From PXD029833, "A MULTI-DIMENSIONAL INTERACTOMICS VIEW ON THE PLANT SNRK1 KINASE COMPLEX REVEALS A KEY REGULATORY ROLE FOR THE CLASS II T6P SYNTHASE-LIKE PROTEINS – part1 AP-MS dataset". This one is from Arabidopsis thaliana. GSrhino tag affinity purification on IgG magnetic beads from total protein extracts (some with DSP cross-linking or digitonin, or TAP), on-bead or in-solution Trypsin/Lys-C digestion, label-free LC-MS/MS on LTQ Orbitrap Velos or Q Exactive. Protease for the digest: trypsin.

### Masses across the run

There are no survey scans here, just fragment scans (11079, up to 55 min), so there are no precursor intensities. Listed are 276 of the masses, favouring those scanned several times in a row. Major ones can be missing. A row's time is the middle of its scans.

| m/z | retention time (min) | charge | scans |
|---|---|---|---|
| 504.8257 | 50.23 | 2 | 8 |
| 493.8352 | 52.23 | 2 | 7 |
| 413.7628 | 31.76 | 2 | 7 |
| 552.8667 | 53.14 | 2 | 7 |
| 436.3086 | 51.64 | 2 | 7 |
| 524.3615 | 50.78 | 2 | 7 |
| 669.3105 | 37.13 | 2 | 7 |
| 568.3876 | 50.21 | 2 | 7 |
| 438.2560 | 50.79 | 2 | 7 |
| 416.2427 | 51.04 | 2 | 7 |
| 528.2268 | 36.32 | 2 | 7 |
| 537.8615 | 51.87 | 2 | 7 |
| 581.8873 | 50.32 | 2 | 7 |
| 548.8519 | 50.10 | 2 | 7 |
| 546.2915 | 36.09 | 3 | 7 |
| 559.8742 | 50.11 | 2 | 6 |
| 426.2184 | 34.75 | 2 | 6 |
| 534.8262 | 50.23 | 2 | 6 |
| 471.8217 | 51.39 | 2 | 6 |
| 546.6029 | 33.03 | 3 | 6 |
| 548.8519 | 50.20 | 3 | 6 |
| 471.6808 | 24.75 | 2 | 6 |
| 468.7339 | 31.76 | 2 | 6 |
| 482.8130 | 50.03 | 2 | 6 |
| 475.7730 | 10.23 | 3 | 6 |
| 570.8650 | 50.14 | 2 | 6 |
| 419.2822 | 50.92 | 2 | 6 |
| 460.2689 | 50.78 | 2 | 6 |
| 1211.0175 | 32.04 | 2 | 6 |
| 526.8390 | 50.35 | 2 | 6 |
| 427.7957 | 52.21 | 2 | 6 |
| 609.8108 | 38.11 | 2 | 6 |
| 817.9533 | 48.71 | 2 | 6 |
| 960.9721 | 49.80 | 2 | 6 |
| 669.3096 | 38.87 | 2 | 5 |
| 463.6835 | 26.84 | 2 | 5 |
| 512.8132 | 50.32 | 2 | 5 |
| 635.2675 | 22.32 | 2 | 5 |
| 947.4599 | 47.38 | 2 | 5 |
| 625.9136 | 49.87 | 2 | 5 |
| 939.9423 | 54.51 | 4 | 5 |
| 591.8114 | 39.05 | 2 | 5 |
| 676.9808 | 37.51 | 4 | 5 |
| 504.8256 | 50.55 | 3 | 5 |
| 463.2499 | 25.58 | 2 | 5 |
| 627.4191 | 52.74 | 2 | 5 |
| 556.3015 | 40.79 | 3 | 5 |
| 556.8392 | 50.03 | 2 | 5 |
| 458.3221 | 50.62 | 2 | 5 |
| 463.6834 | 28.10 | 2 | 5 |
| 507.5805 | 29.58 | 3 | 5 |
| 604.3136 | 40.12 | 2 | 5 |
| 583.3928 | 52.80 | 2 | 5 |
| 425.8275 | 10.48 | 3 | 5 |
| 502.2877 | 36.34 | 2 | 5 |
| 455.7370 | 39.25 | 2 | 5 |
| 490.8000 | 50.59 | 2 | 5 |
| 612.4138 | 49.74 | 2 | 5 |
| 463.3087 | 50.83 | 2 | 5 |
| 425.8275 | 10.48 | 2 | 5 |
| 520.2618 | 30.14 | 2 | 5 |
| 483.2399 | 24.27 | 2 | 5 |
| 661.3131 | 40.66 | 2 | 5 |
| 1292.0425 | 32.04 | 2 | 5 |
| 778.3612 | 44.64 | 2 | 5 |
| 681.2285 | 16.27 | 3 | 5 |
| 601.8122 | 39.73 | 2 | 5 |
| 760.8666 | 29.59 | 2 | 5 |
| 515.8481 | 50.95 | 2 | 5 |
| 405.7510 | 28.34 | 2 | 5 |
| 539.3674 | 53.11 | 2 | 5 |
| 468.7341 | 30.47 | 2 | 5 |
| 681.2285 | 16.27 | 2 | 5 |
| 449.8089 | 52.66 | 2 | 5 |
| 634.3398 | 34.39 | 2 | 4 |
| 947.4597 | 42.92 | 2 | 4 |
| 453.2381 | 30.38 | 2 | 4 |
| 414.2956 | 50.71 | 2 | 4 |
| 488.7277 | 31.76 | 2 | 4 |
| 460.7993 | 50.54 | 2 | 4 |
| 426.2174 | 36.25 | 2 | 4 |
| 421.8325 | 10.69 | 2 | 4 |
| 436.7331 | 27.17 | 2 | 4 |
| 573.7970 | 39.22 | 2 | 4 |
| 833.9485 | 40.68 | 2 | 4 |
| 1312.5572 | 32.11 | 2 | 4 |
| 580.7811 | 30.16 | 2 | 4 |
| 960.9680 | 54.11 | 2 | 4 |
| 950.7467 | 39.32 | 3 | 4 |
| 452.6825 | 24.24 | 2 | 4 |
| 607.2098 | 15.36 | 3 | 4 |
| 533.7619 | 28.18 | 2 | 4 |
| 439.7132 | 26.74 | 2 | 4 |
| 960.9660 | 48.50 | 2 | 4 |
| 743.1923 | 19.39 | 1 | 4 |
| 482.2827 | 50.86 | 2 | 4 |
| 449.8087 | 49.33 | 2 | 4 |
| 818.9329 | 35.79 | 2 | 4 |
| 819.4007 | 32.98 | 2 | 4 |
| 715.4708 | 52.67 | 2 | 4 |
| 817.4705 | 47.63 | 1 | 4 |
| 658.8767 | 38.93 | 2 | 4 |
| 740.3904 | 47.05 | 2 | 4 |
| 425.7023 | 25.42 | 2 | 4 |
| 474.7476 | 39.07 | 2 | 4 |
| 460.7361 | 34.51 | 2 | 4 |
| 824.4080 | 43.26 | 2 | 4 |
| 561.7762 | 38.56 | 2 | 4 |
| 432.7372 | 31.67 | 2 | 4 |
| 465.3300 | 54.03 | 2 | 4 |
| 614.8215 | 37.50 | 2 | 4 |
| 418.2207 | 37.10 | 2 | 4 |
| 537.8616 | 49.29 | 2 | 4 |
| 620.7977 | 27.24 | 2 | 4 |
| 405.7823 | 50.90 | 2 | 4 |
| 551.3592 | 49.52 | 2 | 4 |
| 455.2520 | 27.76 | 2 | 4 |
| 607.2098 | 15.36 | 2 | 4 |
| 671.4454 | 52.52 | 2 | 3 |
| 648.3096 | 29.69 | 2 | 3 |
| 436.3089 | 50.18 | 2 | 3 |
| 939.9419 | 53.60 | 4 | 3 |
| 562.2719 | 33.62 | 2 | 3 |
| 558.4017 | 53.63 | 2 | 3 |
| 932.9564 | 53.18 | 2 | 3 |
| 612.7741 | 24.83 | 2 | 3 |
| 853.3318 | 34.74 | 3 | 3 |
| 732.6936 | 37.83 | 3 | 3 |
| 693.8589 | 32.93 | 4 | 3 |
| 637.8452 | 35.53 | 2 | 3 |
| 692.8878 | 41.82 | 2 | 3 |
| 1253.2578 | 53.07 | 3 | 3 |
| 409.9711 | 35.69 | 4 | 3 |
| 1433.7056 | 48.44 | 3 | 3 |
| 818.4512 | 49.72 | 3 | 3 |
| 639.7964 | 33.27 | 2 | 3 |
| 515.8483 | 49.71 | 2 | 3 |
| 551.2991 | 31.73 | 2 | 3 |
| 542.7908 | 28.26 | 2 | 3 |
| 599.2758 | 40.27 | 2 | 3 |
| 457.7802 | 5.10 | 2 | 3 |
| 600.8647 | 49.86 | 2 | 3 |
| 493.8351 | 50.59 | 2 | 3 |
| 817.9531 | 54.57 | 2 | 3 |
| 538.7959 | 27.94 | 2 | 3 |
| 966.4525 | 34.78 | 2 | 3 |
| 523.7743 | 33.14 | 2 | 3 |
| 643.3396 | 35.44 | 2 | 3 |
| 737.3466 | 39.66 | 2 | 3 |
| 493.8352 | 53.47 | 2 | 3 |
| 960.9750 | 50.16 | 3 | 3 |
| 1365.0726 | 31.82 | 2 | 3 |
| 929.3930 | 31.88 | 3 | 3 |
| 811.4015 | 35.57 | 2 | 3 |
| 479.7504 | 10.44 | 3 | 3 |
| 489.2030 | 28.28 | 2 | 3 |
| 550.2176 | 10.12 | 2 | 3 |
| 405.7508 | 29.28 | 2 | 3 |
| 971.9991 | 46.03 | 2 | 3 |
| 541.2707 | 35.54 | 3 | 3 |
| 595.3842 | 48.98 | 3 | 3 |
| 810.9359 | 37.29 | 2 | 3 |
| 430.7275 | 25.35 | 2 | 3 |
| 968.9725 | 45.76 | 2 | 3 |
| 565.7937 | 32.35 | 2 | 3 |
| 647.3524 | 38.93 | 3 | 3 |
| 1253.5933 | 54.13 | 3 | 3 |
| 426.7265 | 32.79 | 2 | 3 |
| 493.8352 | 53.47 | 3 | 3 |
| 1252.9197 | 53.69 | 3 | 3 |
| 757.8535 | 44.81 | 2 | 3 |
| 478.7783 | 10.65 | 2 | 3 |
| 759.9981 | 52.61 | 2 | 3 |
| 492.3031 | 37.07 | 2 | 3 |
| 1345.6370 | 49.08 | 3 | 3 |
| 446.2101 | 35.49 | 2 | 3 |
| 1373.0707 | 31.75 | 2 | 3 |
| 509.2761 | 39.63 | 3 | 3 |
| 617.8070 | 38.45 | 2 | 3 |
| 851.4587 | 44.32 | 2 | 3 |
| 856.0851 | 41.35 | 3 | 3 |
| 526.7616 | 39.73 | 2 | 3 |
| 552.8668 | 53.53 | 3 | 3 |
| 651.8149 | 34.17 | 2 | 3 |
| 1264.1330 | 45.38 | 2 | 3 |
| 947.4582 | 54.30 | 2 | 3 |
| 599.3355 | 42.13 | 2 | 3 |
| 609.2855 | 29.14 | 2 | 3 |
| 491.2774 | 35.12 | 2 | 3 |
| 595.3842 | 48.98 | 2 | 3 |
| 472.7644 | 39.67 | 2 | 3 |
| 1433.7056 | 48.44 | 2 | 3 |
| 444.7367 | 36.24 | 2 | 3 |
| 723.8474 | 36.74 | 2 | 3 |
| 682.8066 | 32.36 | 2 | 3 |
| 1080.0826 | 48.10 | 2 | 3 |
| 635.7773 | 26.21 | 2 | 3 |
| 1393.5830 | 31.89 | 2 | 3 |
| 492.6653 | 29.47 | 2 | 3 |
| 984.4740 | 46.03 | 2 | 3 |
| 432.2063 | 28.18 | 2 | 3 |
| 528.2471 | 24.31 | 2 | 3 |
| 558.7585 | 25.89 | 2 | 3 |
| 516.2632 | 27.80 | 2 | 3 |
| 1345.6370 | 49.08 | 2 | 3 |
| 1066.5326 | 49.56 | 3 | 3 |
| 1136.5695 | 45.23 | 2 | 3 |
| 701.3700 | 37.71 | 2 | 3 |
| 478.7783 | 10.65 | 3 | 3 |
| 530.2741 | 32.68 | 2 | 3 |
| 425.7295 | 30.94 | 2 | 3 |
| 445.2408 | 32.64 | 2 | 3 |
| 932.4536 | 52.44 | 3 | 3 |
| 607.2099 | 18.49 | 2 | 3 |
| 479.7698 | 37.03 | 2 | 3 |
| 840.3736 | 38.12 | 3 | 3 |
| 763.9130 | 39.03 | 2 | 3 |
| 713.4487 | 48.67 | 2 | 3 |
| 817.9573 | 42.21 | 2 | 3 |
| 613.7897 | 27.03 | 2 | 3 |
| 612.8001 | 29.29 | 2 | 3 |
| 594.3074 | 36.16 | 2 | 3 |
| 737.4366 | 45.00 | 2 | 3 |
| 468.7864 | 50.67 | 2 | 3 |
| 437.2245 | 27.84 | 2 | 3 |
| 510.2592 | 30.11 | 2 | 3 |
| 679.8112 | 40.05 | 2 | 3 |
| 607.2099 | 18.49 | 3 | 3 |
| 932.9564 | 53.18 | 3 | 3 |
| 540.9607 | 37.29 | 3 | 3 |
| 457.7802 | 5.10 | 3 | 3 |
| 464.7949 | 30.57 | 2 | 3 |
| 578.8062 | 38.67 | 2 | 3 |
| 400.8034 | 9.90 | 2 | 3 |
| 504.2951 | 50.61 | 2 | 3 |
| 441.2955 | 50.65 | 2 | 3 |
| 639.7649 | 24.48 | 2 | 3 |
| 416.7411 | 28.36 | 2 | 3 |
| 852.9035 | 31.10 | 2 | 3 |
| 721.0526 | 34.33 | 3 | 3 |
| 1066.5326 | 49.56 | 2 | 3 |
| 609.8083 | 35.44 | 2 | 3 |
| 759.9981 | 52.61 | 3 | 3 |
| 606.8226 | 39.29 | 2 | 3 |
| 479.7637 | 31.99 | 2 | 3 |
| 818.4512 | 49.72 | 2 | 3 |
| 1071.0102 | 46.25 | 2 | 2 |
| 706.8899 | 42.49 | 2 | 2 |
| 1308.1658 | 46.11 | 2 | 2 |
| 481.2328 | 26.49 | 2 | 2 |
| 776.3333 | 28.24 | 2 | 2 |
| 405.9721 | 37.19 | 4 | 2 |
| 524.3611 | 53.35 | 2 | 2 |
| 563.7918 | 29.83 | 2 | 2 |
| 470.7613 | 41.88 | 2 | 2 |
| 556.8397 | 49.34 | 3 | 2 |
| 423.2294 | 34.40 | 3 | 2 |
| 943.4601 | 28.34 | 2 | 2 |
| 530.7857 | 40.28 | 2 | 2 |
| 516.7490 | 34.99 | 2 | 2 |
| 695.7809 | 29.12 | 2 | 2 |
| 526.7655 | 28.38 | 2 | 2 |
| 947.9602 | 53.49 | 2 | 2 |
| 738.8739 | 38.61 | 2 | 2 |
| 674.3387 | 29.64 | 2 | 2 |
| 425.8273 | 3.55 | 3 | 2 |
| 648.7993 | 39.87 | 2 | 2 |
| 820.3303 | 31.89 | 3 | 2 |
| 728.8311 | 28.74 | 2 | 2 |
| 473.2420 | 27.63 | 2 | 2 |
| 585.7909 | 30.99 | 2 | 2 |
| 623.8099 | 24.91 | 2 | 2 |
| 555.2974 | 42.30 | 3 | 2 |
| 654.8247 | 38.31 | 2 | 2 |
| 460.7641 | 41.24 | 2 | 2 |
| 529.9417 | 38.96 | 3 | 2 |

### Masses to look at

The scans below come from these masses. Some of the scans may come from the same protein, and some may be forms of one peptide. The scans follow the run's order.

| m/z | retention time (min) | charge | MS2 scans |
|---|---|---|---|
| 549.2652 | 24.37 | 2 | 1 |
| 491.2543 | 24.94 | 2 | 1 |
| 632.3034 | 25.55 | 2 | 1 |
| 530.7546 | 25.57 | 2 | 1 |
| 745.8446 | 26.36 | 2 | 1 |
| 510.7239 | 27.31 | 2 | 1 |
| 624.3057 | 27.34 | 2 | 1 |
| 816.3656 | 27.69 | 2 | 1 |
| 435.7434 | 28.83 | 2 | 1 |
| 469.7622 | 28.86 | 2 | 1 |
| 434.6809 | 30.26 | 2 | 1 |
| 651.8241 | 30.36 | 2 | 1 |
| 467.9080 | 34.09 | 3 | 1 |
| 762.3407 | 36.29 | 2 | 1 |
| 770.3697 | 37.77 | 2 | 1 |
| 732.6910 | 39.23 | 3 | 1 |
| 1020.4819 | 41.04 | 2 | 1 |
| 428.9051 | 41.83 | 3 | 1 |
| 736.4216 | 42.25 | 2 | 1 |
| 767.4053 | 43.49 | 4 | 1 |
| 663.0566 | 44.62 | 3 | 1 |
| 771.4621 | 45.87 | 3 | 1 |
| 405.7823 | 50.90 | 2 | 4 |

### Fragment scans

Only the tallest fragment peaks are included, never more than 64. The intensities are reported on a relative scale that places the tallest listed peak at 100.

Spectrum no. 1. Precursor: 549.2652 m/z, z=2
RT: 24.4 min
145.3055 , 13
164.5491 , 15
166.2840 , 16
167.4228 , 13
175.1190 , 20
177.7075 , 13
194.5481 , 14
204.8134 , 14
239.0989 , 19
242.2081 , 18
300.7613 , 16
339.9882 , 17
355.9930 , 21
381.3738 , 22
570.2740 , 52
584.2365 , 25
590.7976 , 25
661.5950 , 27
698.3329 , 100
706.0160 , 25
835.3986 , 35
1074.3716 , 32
Candidates, best first:
1. VYHQGNSHR: 99%
Source protein: Uncharacterized zinc finger CCHC domain-containing protein At4g19190 (At4g19190, Q8VZ67)
Peak labels: 175.1190: y1 | 570.2740: y5 | 698.3329: y6 | 835.3986: y7

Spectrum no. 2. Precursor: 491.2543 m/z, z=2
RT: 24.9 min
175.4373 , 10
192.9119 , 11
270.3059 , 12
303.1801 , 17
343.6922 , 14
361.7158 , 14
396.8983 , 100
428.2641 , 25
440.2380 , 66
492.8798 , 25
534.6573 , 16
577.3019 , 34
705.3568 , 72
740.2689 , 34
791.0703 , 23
Candidates, best first:
1. IYQHHQR: 98%
Source protein: RING-type E3 ubiquitin transferase (Q9MAI1)
Peak labels: 303.1801: y2 | 440.2380: y3 | 577.3019: y4 | 705.3568: y5

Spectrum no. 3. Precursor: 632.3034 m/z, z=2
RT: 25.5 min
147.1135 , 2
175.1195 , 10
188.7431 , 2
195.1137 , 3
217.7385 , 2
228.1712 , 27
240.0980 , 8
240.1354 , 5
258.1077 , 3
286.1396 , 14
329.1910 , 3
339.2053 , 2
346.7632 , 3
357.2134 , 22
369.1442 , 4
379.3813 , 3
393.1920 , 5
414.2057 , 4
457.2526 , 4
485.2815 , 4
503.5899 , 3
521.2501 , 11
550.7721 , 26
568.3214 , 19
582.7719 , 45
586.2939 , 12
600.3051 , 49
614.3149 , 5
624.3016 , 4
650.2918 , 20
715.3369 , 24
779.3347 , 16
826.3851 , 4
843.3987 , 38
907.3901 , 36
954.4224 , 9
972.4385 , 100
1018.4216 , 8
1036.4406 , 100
Candidates, best first:
1. VKEQEEQAM[+15.9949]R: 99%
Source protein: hypothetical protein (At3g52220, A0A384L4L6)
Peak labels: 175.1195: y1 | 228.1712: b2 | 240.0980: internal EQ-H2O | 258.1077: internal EQ | 329.1910: y3-CH4SO | 339.2053: b3-H2O | 357.2134: b3 | 393.1920: y3 | 457.2526: y4-CH4SO | 521.2501: y4 | 550.7721: y9-CH4SO++ | 582.7719: y9++ | 586.2939: y5-CH4SO | 600.3051: parent-CH4SO++ | 614.3149: b5 | 650.2918: y5 | 715.3369: y6-CH4SO | 779.3347: y6 | 843.3987: y7-CH4SO | 907.3901: y7 | 972.4385: y8-CH4SO | 1018.4216: y8-H2O | 1036.4406: y8

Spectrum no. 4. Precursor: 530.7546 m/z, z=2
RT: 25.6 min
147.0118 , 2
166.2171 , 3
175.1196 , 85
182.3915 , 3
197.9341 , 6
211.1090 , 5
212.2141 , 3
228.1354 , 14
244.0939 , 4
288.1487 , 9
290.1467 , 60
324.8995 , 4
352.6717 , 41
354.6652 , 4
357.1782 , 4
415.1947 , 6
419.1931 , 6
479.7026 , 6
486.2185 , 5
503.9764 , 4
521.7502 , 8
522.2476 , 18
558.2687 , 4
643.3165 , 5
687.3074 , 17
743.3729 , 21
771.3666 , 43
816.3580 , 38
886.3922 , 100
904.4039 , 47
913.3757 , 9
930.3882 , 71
Candidates, best first:
1. INEEREDR: 99%
Source protein: Small nuclear ribonucleoprotein-associated protein (At4g20440, A0A384KCA8)
Peak labels: 175.1196: y1 | 211.1090: b2-NH3 | 228.1354: b2 | 244.0939: internal NE | 288.1487: y4++ | 290.1467: y2 | 352.6717: y5++ | 357.1782: b3 | 415.1947: internal EER | 419.1931: y3 | 486.2185: b4 | 521.7502: parent-H2O++ | 522.2476: parent-NH3++ | 558.2687: y4-NH3 | 687.3074: y5-NH3 | 743.3729: a6 | 771.3666: b6 | 816.3580: y6-NH3 | 886.3922: b7 | 930.3882: y7-NH3

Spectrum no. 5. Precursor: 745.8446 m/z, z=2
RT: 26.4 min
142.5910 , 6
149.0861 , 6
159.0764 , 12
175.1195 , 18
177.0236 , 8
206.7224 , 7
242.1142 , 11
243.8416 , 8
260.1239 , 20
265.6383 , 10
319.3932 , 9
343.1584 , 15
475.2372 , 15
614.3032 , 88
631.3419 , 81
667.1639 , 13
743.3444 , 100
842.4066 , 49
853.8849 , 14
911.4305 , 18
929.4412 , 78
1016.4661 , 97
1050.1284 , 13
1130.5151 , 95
Candidates, best first:
1. SATTNSSVESQSHR: 99%
Source protein: E3 ubiquitin-protein ligase UPL3 (UPL3, Q6WWW4)
Peak labels: 159.0764: b2 | 175.1195: y1 | 242.1142: b3-H2O | 260.1239: b3 | 343.1584: b4-H2O | 614.3032: y5 | 743.3444: y6 | 842.4066: y7 | 911.4305: y8-H2O | 929.4412: y8 | 1016.4661: y9 | 1130.5151: y10

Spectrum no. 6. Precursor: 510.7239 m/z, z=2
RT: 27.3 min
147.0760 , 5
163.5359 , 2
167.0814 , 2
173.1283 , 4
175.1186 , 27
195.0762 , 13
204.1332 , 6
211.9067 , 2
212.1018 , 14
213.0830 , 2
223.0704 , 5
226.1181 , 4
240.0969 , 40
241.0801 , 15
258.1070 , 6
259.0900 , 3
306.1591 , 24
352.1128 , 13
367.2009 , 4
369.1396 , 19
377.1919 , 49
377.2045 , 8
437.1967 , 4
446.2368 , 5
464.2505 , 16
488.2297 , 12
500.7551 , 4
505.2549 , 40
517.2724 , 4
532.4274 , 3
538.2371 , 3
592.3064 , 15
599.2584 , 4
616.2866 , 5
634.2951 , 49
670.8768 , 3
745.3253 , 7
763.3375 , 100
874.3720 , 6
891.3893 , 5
Candidates, best first:
1. EQEEQAMR: 99%
Source protein: hypothetical protein (At3g52220, A0A384L4L6)
Peak labels: 175.1186: y1 | 240.0969: b2-H2O | 241.0801: b2-NH3 | 258.1070: b2 | 259.0900: internal EE | 306.1591: y2 | 369.1396: b3-H2O | 377.1919: y3 | 437.1967: y7-H2O++ | 488.2297: y4-NH3 | 505.2549: y4 | 616.2866: y5-H2O | 634.2951: y5 | 745.3253: y6-H2O | 763.3375: y6 | 874.3720: y7-NH3 | 891.3893: y7

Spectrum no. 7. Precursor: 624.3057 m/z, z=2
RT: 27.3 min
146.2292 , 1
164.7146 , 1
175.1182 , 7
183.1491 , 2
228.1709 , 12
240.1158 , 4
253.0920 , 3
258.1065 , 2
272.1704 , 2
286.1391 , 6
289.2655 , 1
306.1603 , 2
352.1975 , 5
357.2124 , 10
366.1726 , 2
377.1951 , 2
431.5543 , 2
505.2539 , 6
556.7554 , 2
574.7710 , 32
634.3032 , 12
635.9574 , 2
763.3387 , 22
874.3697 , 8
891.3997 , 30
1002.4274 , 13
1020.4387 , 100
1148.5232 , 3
Relative to scan 3, the neutral mass is about 16.00 Da lighter. Recurring here: scan 3's b2, b3 and y1. Moved by the same mass: scan 3's y3 to 377.1951, y4 to 505.2539, y5 to 634.3032, y6 to 763.3387, y7 to 891.3997.
Candidates, best first:
1. VKEQEEQAMR: 99%
Source protein: hypothetical protein (At3g52220, A0A384L4L6)
Peak labels: 175.1182: y1 | 228.1709: b2 | 258.1065: internal EQ | 306.1603: y2 | 357.2124: b3 | 377.1951: y3 | 505.2539: y4 | 574.7710: y9++ | 634.3032: y5 | 763.3387: y6 | 874.3697: y7-NH3 | 891.3997: y7 | 1002.4274: y8-H2O | 1020.4387: y8 | 1148.5232: y9

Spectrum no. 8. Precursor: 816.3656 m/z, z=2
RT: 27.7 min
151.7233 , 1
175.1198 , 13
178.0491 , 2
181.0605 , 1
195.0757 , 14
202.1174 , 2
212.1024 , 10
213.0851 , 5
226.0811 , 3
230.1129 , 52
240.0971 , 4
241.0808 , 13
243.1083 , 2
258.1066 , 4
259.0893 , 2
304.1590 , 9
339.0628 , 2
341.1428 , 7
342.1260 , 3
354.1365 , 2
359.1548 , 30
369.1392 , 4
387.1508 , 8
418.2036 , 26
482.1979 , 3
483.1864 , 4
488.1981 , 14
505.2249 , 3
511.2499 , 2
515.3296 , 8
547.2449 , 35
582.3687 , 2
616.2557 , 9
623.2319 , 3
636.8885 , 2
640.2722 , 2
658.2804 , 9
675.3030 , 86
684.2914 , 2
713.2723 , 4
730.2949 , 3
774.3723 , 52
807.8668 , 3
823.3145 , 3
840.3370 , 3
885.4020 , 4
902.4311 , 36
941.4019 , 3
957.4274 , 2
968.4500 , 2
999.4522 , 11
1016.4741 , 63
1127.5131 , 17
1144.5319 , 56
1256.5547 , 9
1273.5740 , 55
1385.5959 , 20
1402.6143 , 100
Candidates, best first:
1. TQEEQNQVQENER: 99%
Source protein: Nucleolar complex-associated protein 3 (NOC3, F4IDJ0)
Peak labels: 175.1198: y1 | 202.1174: a2 | 212.1024: b2-H2O | 213.0851: b2-NH3 | 230.1129: b2 | 240.0971: internal QE-H2O | 241.0808: internal EE-H2O | 243.1083: internal QN | 258.1066: internal QE | 259.0893: internal EE | 304.1590: y2 | 341.1428: b3-H2O | 342.1260: b3-NH3 | 359.1548: b3 | 369.1392: internal QEE-H2O | 387.1508: internal QEE | 418.2036: y3 | 488.1981: b4 | 547.2449: y4 | 616.2557: b5 | 658.2804: y5-NH3 | 675.3030: y5 | 713.2723: b6-NH3 | 730.2949: b6 | 774.3723: y6 | 885.4020: y7-NH3 | 902.4311: y7 | 957.4274: b8 | 999.4522: y8-NH3 | 1016.4741: y8 | 1127.5131: y9-NH3 | 1144.5319: y9 | 1256.5547: y10-NH3 | 1273.5740: y10 | 1385.5959: y11-NH3 | 1402.6143: y11

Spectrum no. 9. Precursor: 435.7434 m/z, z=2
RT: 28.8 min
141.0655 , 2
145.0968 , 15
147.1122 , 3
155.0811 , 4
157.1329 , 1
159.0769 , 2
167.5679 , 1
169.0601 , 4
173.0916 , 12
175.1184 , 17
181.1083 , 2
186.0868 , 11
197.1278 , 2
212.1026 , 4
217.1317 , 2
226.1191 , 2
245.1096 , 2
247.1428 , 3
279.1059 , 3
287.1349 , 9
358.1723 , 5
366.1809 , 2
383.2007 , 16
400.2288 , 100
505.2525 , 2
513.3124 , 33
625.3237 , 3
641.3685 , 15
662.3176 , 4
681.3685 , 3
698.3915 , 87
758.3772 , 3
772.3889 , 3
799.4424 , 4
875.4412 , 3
Candidates, best first:
1. ATGQIPQR: 99%
Source protein: Protein argonaute 5 (AGO5, Q9SJK3)
Peak labels: 141.0655: internal TG-H2O | 145.0968: a2 | 155.0811: b2-H2O | 159.0769: internal TG | 173.0916: b2 | 175.1184: y1 | 186.0868: internal GQ | 212.1026: b3-H2O | 226.1191: internal PQ | 287.1349: internal TGQ | 358.1723: b4 | 383.2007: y3-NH3 | 400.2288: y3 | 513.3124: y4 | 641.3685: y5 | 681.3685: y6-NH3 | 698.3915: y6 | 799.4424: y7

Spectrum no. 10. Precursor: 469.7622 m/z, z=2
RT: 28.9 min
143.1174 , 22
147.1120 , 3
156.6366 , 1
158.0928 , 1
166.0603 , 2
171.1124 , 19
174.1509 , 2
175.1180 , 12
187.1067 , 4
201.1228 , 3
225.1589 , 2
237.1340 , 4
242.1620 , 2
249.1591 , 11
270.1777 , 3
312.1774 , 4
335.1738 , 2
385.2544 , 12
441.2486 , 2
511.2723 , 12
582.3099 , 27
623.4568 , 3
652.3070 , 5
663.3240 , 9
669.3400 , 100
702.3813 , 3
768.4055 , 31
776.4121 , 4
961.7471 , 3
Candidates, best first:
1. GLVSAQAHR: 99%
Source protein: Protein argonaute 5 (AGO5, Q9SJK3)
Peak labels: 143.1174: a2 | 158.0928: y1-NH3 | 171.1124: b2 | 175.1180: y1 | 187.1067: internal VS | 270.1777: b3 | 312.1774: y2 | 335.1738: y6++ | 441.2486: y8++ | 511.2723: y4 | 582.3099: y5 | 652.3070: y6-NH3 | 669.3400: y6 | 768.4055: y7

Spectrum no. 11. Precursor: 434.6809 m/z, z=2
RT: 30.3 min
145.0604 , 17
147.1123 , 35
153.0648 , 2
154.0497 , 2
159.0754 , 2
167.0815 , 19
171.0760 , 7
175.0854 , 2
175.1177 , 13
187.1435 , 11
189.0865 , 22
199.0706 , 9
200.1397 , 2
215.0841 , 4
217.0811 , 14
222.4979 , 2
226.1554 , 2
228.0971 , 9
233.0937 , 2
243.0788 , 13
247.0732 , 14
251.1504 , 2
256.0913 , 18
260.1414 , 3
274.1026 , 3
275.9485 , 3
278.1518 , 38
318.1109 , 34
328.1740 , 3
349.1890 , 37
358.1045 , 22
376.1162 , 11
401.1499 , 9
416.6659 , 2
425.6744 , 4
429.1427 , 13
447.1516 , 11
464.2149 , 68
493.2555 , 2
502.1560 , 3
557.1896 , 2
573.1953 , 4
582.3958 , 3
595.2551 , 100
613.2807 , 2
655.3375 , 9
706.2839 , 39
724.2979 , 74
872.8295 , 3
Candidates, best first:
1. GSEMDAMK: 99%
Source protein: hypothetical protein (At3g52220, A0A384L4L6)
Peak labels: 145.0604: b2 | 147.1123: y1 | 189.0865: internal SE-CO | 199.0706: internal SE-H2O | 217.0811: internal SE | 247.0732: internal MD | 256.0913: b3-H2O | 260.1414: y2-H2O | 274.1026: b3 | 278.1518: y2 | 318.1109: internal MDA | 349.1890: y3 | 358.1045: internal EMD-H2O | 376.1162: internal EMD | 425.6744: parent-H2O++ | 447.1516: internal EMDA | 464.2149: y4 | 502.1560: b5-H2O | 573.1953: b6-H2O | 595.2551: y5 | 706.2839: y6-H2O | 724.2979: y6

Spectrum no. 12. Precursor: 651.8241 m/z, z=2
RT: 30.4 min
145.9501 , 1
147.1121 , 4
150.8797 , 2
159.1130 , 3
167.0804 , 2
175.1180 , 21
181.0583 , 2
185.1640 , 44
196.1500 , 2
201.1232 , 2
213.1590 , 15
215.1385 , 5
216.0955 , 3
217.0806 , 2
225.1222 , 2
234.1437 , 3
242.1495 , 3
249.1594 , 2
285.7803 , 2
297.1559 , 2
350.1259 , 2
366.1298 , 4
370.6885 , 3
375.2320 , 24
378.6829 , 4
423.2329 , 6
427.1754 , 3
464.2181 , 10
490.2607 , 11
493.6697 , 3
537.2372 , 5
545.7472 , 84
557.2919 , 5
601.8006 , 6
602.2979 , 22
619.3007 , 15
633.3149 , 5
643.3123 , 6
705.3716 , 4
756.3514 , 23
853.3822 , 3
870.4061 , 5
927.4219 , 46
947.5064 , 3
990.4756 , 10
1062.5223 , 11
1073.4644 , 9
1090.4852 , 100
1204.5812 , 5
Candidates, best first:
1. VIYGNHEDTVR: 99%
Source protein: Mitogen-activated protein kinase kinase 5 (MKK5, Q8RXG3)
Peak labels: 175.1180: y1 | 185.1640: a2 | 201.1232: internal TV | 213.1590: b2 | 217.0806: internal DT | 375.2320: y3 | 378.6829: y6++ | 464.2181: y8++ | 490.2607: y4 | 537.2372: y9-NH3++ | 545.7472: y9++ | 619.3007: y5 | 643.3123: parent-NH3++ | 756.3514: y6 | 853.3822: y7-NH3 | 870.4061: y7 | 927.4219: y8 | 1073.4644: y9-NH3 | 1090.4852: y9

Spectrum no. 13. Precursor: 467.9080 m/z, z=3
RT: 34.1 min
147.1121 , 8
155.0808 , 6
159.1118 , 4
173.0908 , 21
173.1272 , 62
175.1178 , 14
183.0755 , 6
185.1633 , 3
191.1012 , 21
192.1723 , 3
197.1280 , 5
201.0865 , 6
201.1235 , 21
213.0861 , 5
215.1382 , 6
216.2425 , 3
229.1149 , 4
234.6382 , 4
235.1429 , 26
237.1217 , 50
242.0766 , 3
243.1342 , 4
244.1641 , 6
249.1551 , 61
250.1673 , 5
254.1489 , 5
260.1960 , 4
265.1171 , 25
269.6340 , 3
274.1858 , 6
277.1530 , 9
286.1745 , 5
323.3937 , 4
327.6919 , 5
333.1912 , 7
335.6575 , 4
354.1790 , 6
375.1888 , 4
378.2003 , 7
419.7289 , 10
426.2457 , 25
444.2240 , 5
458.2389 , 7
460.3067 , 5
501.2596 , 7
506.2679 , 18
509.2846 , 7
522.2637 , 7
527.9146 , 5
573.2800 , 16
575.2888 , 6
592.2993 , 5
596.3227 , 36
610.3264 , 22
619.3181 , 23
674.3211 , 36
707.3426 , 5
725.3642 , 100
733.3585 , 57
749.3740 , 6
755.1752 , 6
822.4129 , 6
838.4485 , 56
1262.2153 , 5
Candidates, best first:
1. EAVTYIEQGHVR: 99%
Source protein: U3 small nucleolar ribonucleoprotein protein IMP3 (AT9943_LOCUS19242, A0A7G2F8N7)
Peak labels: 173.0908: a2 | 175.1178: y1 | 183.0755: b2-H2O | 201.0865: b2 | 234.6382: y4++ | 274.1858: y2 | 354.1790: y6-H2O++ | 378.2003: internal TYI | 419.7289: y7++ | 501.2596: y8++ | 596.3227: y5 | 725.3642: y6 | 838.4485: y7

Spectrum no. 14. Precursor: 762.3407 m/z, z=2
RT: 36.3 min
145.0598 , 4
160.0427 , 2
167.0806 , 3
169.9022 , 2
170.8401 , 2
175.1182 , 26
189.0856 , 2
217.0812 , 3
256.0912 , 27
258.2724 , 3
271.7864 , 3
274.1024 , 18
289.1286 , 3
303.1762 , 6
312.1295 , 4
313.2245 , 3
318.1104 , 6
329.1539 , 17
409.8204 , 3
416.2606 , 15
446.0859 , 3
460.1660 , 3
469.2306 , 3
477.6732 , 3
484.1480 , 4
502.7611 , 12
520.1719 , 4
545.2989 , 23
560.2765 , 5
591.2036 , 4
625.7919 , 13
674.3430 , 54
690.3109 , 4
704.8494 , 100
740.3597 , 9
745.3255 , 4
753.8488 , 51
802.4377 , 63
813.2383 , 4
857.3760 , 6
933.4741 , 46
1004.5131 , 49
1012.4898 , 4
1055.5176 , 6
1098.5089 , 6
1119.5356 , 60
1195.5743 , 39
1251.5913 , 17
Compared with scan 11, this peptide measures about 655.32 Da heavier. Recurring here: that scan's b2 and b3. Moved by the same mass: scan 11's y1 to 802.4377 (y6 here), y2 to 933.4741 (y7 here), y3 to 1004.5131 (y8 here), y4 to 1119.5356 (y9 here).
Candidates, best first:
1. GSEMDAMKEEIQR: 90%
Source protein: hypothetical protein (At3g52220, A0A384L4L6)
Peak labels: 145.0598: b2 | 175.1182: y1 | 189.0856: internal SE-CO | 217.0812: internal SE | 256.0912: b3-H2O | 274.1024: b3 | 303.1762: y2 | 318.1104: internal MDA | 416.2606: y3 | 502.7611: y8++ | 520.1719: b5 | 545.2989: y4 | 560.2765: y9++ | 591.2036: b6 | 625.7919: y10++ | 674.3430: y5 | 690.3109: y11++ | 802.4377: y6 | 933.4741: y7 | 1004.5131: y8 | 1119.5356: y9

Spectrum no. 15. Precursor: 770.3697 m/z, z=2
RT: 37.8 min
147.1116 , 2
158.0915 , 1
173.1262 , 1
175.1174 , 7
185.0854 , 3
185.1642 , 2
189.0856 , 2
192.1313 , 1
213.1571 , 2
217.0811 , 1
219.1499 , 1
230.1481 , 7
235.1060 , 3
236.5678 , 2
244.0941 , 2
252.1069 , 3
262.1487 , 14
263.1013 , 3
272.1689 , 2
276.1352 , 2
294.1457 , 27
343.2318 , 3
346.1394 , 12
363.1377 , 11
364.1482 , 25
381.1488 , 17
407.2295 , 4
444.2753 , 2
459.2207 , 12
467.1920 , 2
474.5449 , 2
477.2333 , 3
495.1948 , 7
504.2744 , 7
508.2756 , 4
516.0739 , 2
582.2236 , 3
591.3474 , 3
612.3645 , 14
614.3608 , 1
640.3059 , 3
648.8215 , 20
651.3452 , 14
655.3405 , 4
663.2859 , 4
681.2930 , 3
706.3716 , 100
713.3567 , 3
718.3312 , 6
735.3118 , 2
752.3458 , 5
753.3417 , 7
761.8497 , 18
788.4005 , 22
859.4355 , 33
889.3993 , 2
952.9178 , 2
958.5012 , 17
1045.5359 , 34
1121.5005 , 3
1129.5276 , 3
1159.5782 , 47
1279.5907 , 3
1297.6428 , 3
Candidates, best first:
1. DQHNSVAHFLESR: 99%
Source protein: Coatomer subunit beta'-2 (At1g52360, Q9C827)
Peak labels: 158.0915: y1-NH3 | 175.1174: y1 | 189.0856: internal ES-CO | 217.0811: internal ES | 244.0941: b2 | 252.1069: internal HN | 262.1487: y2 | 363.1377: b3-H2O | 381.1488: b3 | 477.2333: internal FLES | 495.1948: b4 | 504.2744: y4 | 582.2236: b5 | 640.3059: y11-NH3++ | 648.8215: y11++ | 651.3452: y5 | 663.2859: b6-H2O | 681.2930: b6 | 735.3118: b7-NH3 | 761.8497: parent-NH3++ | 788.4005: y6 | 859.4355: y7 | 889.3993: b8 | 958.5012: y8 | 1045.5359: y9 | 1159.5782: y10 | 1279.5907: y11-NH3

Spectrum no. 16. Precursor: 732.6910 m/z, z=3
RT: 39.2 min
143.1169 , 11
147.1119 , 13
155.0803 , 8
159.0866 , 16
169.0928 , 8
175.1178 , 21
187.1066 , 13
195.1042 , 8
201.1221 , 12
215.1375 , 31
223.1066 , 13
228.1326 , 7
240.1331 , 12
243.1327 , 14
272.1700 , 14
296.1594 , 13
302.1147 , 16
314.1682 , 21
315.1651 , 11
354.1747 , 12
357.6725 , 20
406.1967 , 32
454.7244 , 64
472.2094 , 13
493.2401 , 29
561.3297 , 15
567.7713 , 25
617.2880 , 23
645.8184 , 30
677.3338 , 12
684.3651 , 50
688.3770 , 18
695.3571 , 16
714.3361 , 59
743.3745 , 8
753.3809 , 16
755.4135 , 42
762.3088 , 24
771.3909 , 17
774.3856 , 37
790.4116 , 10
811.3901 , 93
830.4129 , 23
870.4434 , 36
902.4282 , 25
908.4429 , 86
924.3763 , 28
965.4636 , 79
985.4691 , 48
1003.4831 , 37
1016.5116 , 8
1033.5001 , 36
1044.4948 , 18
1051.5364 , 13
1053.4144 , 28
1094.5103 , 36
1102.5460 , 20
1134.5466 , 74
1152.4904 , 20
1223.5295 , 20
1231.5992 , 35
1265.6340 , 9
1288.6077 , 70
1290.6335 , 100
Candidates, best first:
1. RGEEVISMTVEGPPPPEESR: 99%
Source protein: Small nuclear ribonucleoprotein-associated protein (At4g20440, A0A384KCA8)
Peak labels: 155.0803: internal GP | 175.1178: y1 | 201.1221: internal IS | 357.6725: y6++ | 406.1967: y7++ | 454.7244: y8++ | 472.2094: b4 | 493.2401: b9-H2O++ | 617.2880: y5 | 684.3651: b6 | 714.3361: y6 | 753.3809: b7-H2O | 771.3909: b7 | 811.3901: y7 | 830.4129: b16-NH3++ | 902.4282: b8 | 908.4429: y8 | 965.4636: y9 | 985.4691: b9-H2O | 1003.4831: b9 | 1094.5103: y10 | 1102.5460: b10 | 1231.5992: b11 | 1288.6077: b12

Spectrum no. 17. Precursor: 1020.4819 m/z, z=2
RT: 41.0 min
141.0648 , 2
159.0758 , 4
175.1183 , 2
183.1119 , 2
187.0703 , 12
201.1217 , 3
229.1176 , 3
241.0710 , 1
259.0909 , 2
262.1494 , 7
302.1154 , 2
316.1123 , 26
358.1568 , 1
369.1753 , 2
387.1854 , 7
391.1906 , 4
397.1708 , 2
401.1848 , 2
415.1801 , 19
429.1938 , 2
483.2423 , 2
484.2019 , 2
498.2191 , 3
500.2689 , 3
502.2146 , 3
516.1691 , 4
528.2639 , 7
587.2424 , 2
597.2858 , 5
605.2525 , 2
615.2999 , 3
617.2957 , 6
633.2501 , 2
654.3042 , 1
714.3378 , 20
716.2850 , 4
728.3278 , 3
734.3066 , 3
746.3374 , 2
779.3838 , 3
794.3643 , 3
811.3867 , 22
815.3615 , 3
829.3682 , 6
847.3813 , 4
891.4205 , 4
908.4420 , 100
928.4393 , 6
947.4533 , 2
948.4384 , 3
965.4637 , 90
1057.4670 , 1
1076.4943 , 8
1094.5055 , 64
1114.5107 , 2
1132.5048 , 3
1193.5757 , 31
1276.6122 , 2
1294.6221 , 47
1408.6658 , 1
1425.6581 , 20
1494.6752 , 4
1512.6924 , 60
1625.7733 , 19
Against scan 16, this peptide measures about 156.10 Da lighter. Recurring here: that scan's y1, y6, y7, y8, y9 and y10. Shifted by that mass: scan 16's b4 to 316.1123 (b3 here), b6 to 528.2639 (b5 here), b7 to 615.2999 (b6 here), b8 to 746.3374 (b7 here), b9 to 847.3813 (b8 here).
Candidates, best first:
1. GEEVISMTVEGPPPPEESR: 99%
Source protein: Small nuclear ribonucleoprotein-associated protein (At4g20440, A0A384KCA8)
Peak labels: 159.0758: a2 | 175.1183: y1 | 183.1119: internal IS-H2O | 187.0703: b2 | 201.1217: internal IS | 229.1176: internal EV | 259.0909: internal EE | 262.1494: y2 | 316.1123: b3 | 358.1568: internal EEV | 387.1854: a4 | 391.1906: y3 | 397.1708: b4-H2O | 415.1801: b4 | 500.2689: a5 | 528.2639: b5 | 597.2858: y11++ | 615.2999: b6 | 714.3378: y6 | 728.3278: b7-H2O | 746.3374: b7 | 794.3643: y7-NH3 | 811.3867: y7 | 829.3682: b8-H2O | 847.3813: b8 | 891.4205: y8-NH3 | 908.4420: y8 | 928.4393: b9-H2O | 947.4533: y9-H2O | 948.4384: y9-NH3 | 965.4637: y9 | 1076.4943: y10-H2O | 1094.5055: y10 | 1114.5107: b11-H2O | 1132.5048: b11 | 1193.5757: y11 | 1276.6122: y12-H2O | 1294.6221: y12 | 1425.6581: y13 | 1494.6752: y14-H2O | 1512.6924: y14 | 1625.7733: y15

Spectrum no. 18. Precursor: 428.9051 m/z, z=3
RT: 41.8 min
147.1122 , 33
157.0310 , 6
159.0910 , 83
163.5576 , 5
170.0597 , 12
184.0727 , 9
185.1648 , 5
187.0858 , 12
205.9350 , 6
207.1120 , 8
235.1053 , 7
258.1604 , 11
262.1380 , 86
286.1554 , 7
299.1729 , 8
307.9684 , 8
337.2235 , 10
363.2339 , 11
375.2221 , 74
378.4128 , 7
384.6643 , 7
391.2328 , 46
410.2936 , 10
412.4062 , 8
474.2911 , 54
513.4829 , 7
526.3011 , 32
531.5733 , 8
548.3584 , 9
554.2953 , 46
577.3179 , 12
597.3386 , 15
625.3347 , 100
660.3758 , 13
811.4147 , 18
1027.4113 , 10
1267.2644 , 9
Candidates, best first: no reliable match

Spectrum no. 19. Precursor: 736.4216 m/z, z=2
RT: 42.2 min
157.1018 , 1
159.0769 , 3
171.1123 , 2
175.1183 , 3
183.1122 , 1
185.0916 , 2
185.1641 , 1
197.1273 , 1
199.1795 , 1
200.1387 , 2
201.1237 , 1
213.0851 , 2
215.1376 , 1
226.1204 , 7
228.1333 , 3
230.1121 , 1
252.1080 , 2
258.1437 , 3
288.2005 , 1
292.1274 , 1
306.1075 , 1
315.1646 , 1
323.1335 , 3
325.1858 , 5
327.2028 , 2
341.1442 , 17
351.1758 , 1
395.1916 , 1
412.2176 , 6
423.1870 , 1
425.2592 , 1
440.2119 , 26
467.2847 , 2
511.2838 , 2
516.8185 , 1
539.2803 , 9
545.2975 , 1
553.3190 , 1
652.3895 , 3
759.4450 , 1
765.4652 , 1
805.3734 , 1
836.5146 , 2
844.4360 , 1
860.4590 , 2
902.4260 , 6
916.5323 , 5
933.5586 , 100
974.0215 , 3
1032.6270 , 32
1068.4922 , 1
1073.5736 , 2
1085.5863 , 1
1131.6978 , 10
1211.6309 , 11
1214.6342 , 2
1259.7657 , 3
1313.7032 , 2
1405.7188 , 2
Candidates, best first:
1. DPQVVPALVQHLR: 99%
Source protein: ARM repeat superfamily protein (IMB4, Q8W498)
Peak labels: 175.1183: y1 | 185.0916: a2 | 197.1273: internal VP | 200.1387: internal QV-CO | 213.0851: b2 | 228.1333: internal QV | 288.2005: y2 | 323.1335: b3-H2O | 325.1858: internal PQV | 327.2028: internal QVV | 341.1442: b3 | 412.2176: a4 | 423.1870: b4-NH3 | 425.2592: y3 | 440.2119: b4 | 467.2847: y8++ | 511.2838: a5 | 516.8185: y9++ | 539.2803: b5 | 553.3190: y4 | 652.3895: y5 | 765.4652: y6 | 836.5146: y7 | 916.5323: y8-NH3 | 933.5586: y8 | 1032.6270: y9 | 1131.6978: y10 | 1259.7657: y11

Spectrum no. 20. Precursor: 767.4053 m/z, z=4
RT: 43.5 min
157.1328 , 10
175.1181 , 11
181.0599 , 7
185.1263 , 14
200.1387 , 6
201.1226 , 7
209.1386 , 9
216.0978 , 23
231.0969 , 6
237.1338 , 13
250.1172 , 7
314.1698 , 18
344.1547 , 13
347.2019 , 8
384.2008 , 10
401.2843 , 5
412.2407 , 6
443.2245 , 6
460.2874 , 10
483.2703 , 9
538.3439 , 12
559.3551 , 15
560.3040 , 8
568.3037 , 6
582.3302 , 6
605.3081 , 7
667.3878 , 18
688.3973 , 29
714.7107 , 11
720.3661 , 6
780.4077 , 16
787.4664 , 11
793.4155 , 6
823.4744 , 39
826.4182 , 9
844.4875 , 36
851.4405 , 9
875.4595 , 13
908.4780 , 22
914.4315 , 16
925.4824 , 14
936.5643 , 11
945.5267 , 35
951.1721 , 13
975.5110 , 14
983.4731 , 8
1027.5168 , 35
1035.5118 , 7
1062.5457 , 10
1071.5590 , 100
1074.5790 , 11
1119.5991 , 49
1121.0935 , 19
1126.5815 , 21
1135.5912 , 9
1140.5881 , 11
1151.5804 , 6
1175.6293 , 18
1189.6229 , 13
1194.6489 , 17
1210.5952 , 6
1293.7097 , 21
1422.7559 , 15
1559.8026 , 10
Candidates, best first:
1. SQQVFVHVPTEIAAHEVEEIGVEHLLR: 99%
Source protein: 26S proteasome non-ATPase regulatory subunit 7 homolog B (RPN8B, Q9C774)
Peak labels: 157.1328: internal IA-CO | 175.1181: y1 | 185.1263: internal IA | 209.1386: internal VH-CO | 216.0978: b2 | 231.0969: internal TE | 237.1338: internal VH | 314.1698: internal EIA | 344.1547: b3 | 384.2008: internal FVH | 401.2843: y3 | 412.2407: y7++ | 443.2245: b4 | 483.2703: internal VFVH | 538.3439: y4 | 667.3878: y5 | 714.7107: y19+++ | 780.4077: y13++ | 793.4155: y21+++ | 823.4744: y7 | 826.4182: b7 | 851.4405: y15++ | 875.4595: y23+++ | 908.4780: y24+++ | 925.4824: b8 | 936.5643: y8 | 951.1721: y25+++ | 1062.5457: y19-H2O++ | 1071.5590: y19++ | 1121.0935: y20++ | 1189.6229: y21++ | 1194.6489: y10 | 1293.7097: y11 | 1422.7559: y12 | 1559.8026: y13

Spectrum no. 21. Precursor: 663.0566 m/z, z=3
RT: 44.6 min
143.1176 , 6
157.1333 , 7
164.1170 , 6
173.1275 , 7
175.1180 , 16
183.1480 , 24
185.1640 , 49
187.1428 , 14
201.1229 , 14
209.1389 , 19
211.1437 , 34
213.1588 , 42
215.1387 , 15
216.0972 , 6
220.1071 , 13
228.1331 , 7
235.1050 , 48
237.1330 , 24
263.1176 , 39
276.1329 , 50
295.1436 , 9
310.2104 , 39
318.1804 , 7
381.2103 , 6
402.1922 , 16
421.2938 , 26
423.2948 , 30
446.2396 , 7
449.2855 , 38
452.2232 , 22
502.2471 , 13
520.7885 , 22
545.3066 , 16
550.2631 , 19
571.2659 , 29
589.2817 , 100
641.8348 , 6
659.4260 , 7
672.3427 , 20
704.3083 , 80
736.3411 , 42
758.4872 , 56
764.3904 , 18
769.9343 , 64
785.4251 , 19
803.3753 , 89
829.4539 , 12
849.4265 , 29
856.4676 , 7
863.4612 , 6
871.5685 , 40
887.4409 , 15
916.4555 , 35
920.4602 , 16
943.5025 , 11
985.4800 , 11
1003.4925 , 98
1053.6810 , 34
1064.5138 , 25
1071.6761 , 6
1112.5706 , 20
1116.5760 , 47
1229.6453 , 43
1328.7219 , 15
Candidates, best first:
1. VIVHPLVLLSIVDHYNR: 99%
Source protein: 26S proteasome non-ATPase regulatory subunit 7 homolog B (RPN8B, Q9C774)
Peak labels: 173.1275: internal LS-CO | 175.1180: y1 | 183.1480: internal PL-CO | 185.1640: a2 | 201.1229: internal LS | 209.1389: internal VH-CO | 211.1437: internal PL | 213.1588: b2 | 237.1330: internal VH | 295.1436: y4++ | 310.2104: internal PLV | 402.1922: y6++ | 423.2948: internal PLVL | 449.2855: b4 | 452.2232: y3 | 502.2471: y8++ | 589.2817: y4 | 659.4260: b6 | 704.3083: y5 | 758.4872: b7 | 769.9343: y13++ | 803.3753: y6 | 829.4539: y14-H2O++ | 871.5685: b8 | 916.4555: y7 | 985.4800: y8-H2O | 1003.4925: y8 | 1053.6810: b10-H2O | 1071.6761: b10 | 1116.5760: y9 | 1229.6453: y10 | 1328.7219: y11

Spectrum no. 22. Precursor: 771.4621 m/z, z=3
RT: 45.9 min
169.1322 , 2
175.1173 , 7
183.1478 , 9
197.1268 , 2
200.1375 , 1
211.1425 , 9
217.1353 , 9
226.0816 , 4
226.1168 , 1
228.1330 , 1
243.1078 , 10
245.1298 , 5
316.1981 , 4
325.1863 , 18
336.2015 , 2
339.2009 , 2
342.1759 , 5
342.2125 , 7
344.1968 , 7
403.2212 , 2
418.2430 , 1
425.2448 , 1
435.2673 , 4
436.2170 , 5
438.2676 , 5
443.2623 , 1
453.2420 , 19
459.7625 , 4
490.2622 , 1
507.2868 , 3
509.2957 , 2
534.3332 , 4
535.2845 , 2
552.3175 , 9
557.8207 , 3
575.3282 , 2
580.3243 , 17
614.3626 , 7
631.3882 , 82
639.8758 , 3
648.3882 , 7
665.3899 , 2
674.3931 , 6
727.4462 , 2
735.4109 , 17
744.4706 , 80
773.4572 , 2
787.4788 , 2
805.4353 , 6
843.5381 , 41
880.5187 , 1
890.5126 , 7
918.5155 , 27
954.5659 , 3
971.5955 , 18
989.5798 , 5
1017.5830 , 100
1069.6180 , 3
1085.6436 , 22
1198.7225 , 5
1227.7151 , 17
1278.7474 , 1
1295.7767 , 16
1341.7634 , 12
Candidates, best first:
1. MIVVHPQLVPLNQVLPVFLR: 99%
Source protein: ARM repeat superfamily protein (IMB4, Q8W498)
Peak labels: 169.1322: internal VP-CO | 175.1173: y1 | 183.1478: internal PL-CO | 197.1268: internal VP | 200.1375: internal LN-CO | 211.1425: internal PL | 217.1353: a2 | 226.1168: internal PQ | 228.1330: internal LN | 243.1078: internal NQ | 245.1298: b2 | 316.1981: y5++ | 325.1863: internal PLN | 336.2015: internal VVH | 339.2009: internal PQL | 342.1759: internal NQV | 344.1968: b3 | 403.2212: b7++ | 418.2430: y3-NH3 | 435.2673: y3 | 438.2676: internal PQLV | 443.2623: b4 | 453.2420: internal PLNQ | 459.7625: b8++ | 509.2957: b9++ | 534.3332: y4 | 557.8207: b10++ | 580.3243: b5 | 614.3626: b11++ | 631.3882: y5 | 639.8758: y11-NH3++ | 648.3882: y11++ | 665.3899: internal PLNQVL | 727.4462: y6-NH3 | 735.4109: b13++ | 744.4706: y6 | 805.4353: b7 | 843.5381: y7 | 918.5155: b8 | 954.5659: y8-NH3 | 971.5955: y8 | 1017.5830: b9 | 1069.6180: b19++ | 1085.6436: y9 | 1198.7225: y10 | 1227.7151: b11 | 1278.7474: y11-NH3 | 1295.7767: y11 | 1341.7634: b12

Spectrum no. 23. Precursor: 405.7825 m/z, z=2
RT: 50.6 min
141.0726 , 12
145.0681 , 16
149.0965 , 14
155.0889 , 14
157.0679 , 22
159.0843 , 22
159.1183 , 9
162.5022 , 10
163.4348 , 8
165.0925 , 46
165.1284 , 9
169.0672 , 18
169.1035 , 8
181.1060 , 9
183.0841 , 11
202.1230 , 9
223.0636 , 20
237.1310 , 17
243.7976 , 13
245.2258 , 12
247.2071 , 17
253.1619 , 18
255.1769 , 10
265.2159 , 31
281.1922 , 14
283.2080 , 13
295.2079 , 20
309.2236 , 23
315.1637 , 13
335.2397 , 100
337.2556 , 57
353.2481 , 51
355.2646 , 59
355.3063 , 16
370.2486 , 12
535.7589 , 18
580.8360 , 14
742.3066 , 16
Candidates, best first: no reliable match

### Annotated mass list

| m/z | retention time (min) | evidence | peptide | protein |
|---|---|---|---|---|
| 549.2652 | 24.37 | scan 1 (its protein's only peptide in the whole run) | VYHQGNSHR | At4g19190 (rests on one peptide) |
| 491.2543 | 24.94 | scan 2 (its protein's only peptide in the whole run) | IYQHHQR | RING-type E3 ubiquitin transferase (Q9MAI1) (rests on one peptide) |
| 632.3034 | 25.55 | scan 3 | VKEQEEQAM[+15.9949]R | hypothetical protein (A0A384L4L6) |
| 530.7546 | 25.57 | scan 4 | INEEREDR | Small nuclear ribonucleoprotein-associated protein (A0A384KCA8) |
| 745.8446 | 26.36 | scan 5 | SATTNSSVESQSHR | UPL3 |
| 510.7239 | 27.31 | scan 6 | EQEEQAMR | hypothetical protein (A0A384L4L6) |
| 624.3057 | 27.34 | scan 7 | VKEQEEQAMR | hypothetical protein (A0A384L4L6) |
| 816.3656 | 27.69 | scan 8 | TQEEQNQVQENER | NOC3 |
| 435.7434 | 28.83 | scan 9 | ATGQIPQR | AGO5 |
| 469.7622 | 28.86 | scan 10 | GLVSAQAHR | AGO5 |
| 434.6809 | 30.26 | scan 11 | GSEMDAMK | hypothetical protein (A0A384L4L6) |
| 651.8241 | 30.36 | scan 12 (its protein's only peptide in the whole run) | VIYGNHEDTVR | MKK5 (rests on one peptide) |
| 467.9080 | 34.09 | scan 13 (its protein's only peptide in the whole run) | EAVTYIEQGHVR | U3 small nucleolar ribonucleoprotein protein IMP3 (A0A7G2F8N7) (rests on one peptide) |
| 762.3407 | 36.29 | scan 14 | GSEMDAMKEEIQR | hypothetical protein (A0A384L4L6) |
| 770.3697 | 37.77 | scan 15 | DQHNSVAHFLESR | At1g52360 |
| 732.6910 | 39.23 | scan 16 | RGEEVISMTVEGPPPPEESR | Small nuclear ribonucleoprotein-associated protein (A0A384KCA8) |
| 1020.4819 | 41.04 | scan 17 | GEEVISMTVEGPPPPEESR | Small nuclear ribonucleoprotein-associated protein (A0A384KCA8) |
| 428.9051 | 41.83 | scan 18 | unlabelled | - |
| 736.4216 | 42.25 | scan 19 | DPQVVPALVQHLR | IMB4 |
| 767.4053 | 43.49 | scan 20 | SQQVFVHVPTEIAAHEVEEIGVEHLLR | RPN8B |
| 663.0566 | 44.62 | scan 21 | VIVHPLVLLSIVDHYNR | RPN8B |
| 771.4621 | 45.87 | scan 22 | MIVVHPQLVPLNQVLPVFLR | IMB4 |
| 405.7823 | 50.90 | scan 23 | probably an ethoxylated polymer, in a series with steps of C2H4O | - |

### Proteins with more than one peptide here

- Scans 3, 6, 7, 11 and 14: 4 peptides of hypothetical protein (At3g52220, A0A384L4L6). These scans cover residues 59-81 of its 237 residues.
- Scans 4, 16 and 17: 3 peptides of Small nuclear ribonucleoprotein-associated protein (At4g20440, A0A384KCA8). These scans cover residues 59-66 and 75-94 of its 257 residues.
- Scans 9 and 10: 2 peptides of Protein argonaute 5 (AGO5, Q9SJK3). These scans cover residues 752-760 and 794-801 of its 997 residues.
- Scans 19 and 22: 2 peptides of ARM repeat superfamily protein (IMB4, Q8W498). These scans cover residues 33-45 and 935-954 of its 1048 residues.
- Scans 20 and 21: 2 peptides of 26S proteasome non-ATPase regulatory subunit 7 homolog B (RPN8B, Q9C774). These scans cover residues 17-33 and 159-185 of its 310 residues.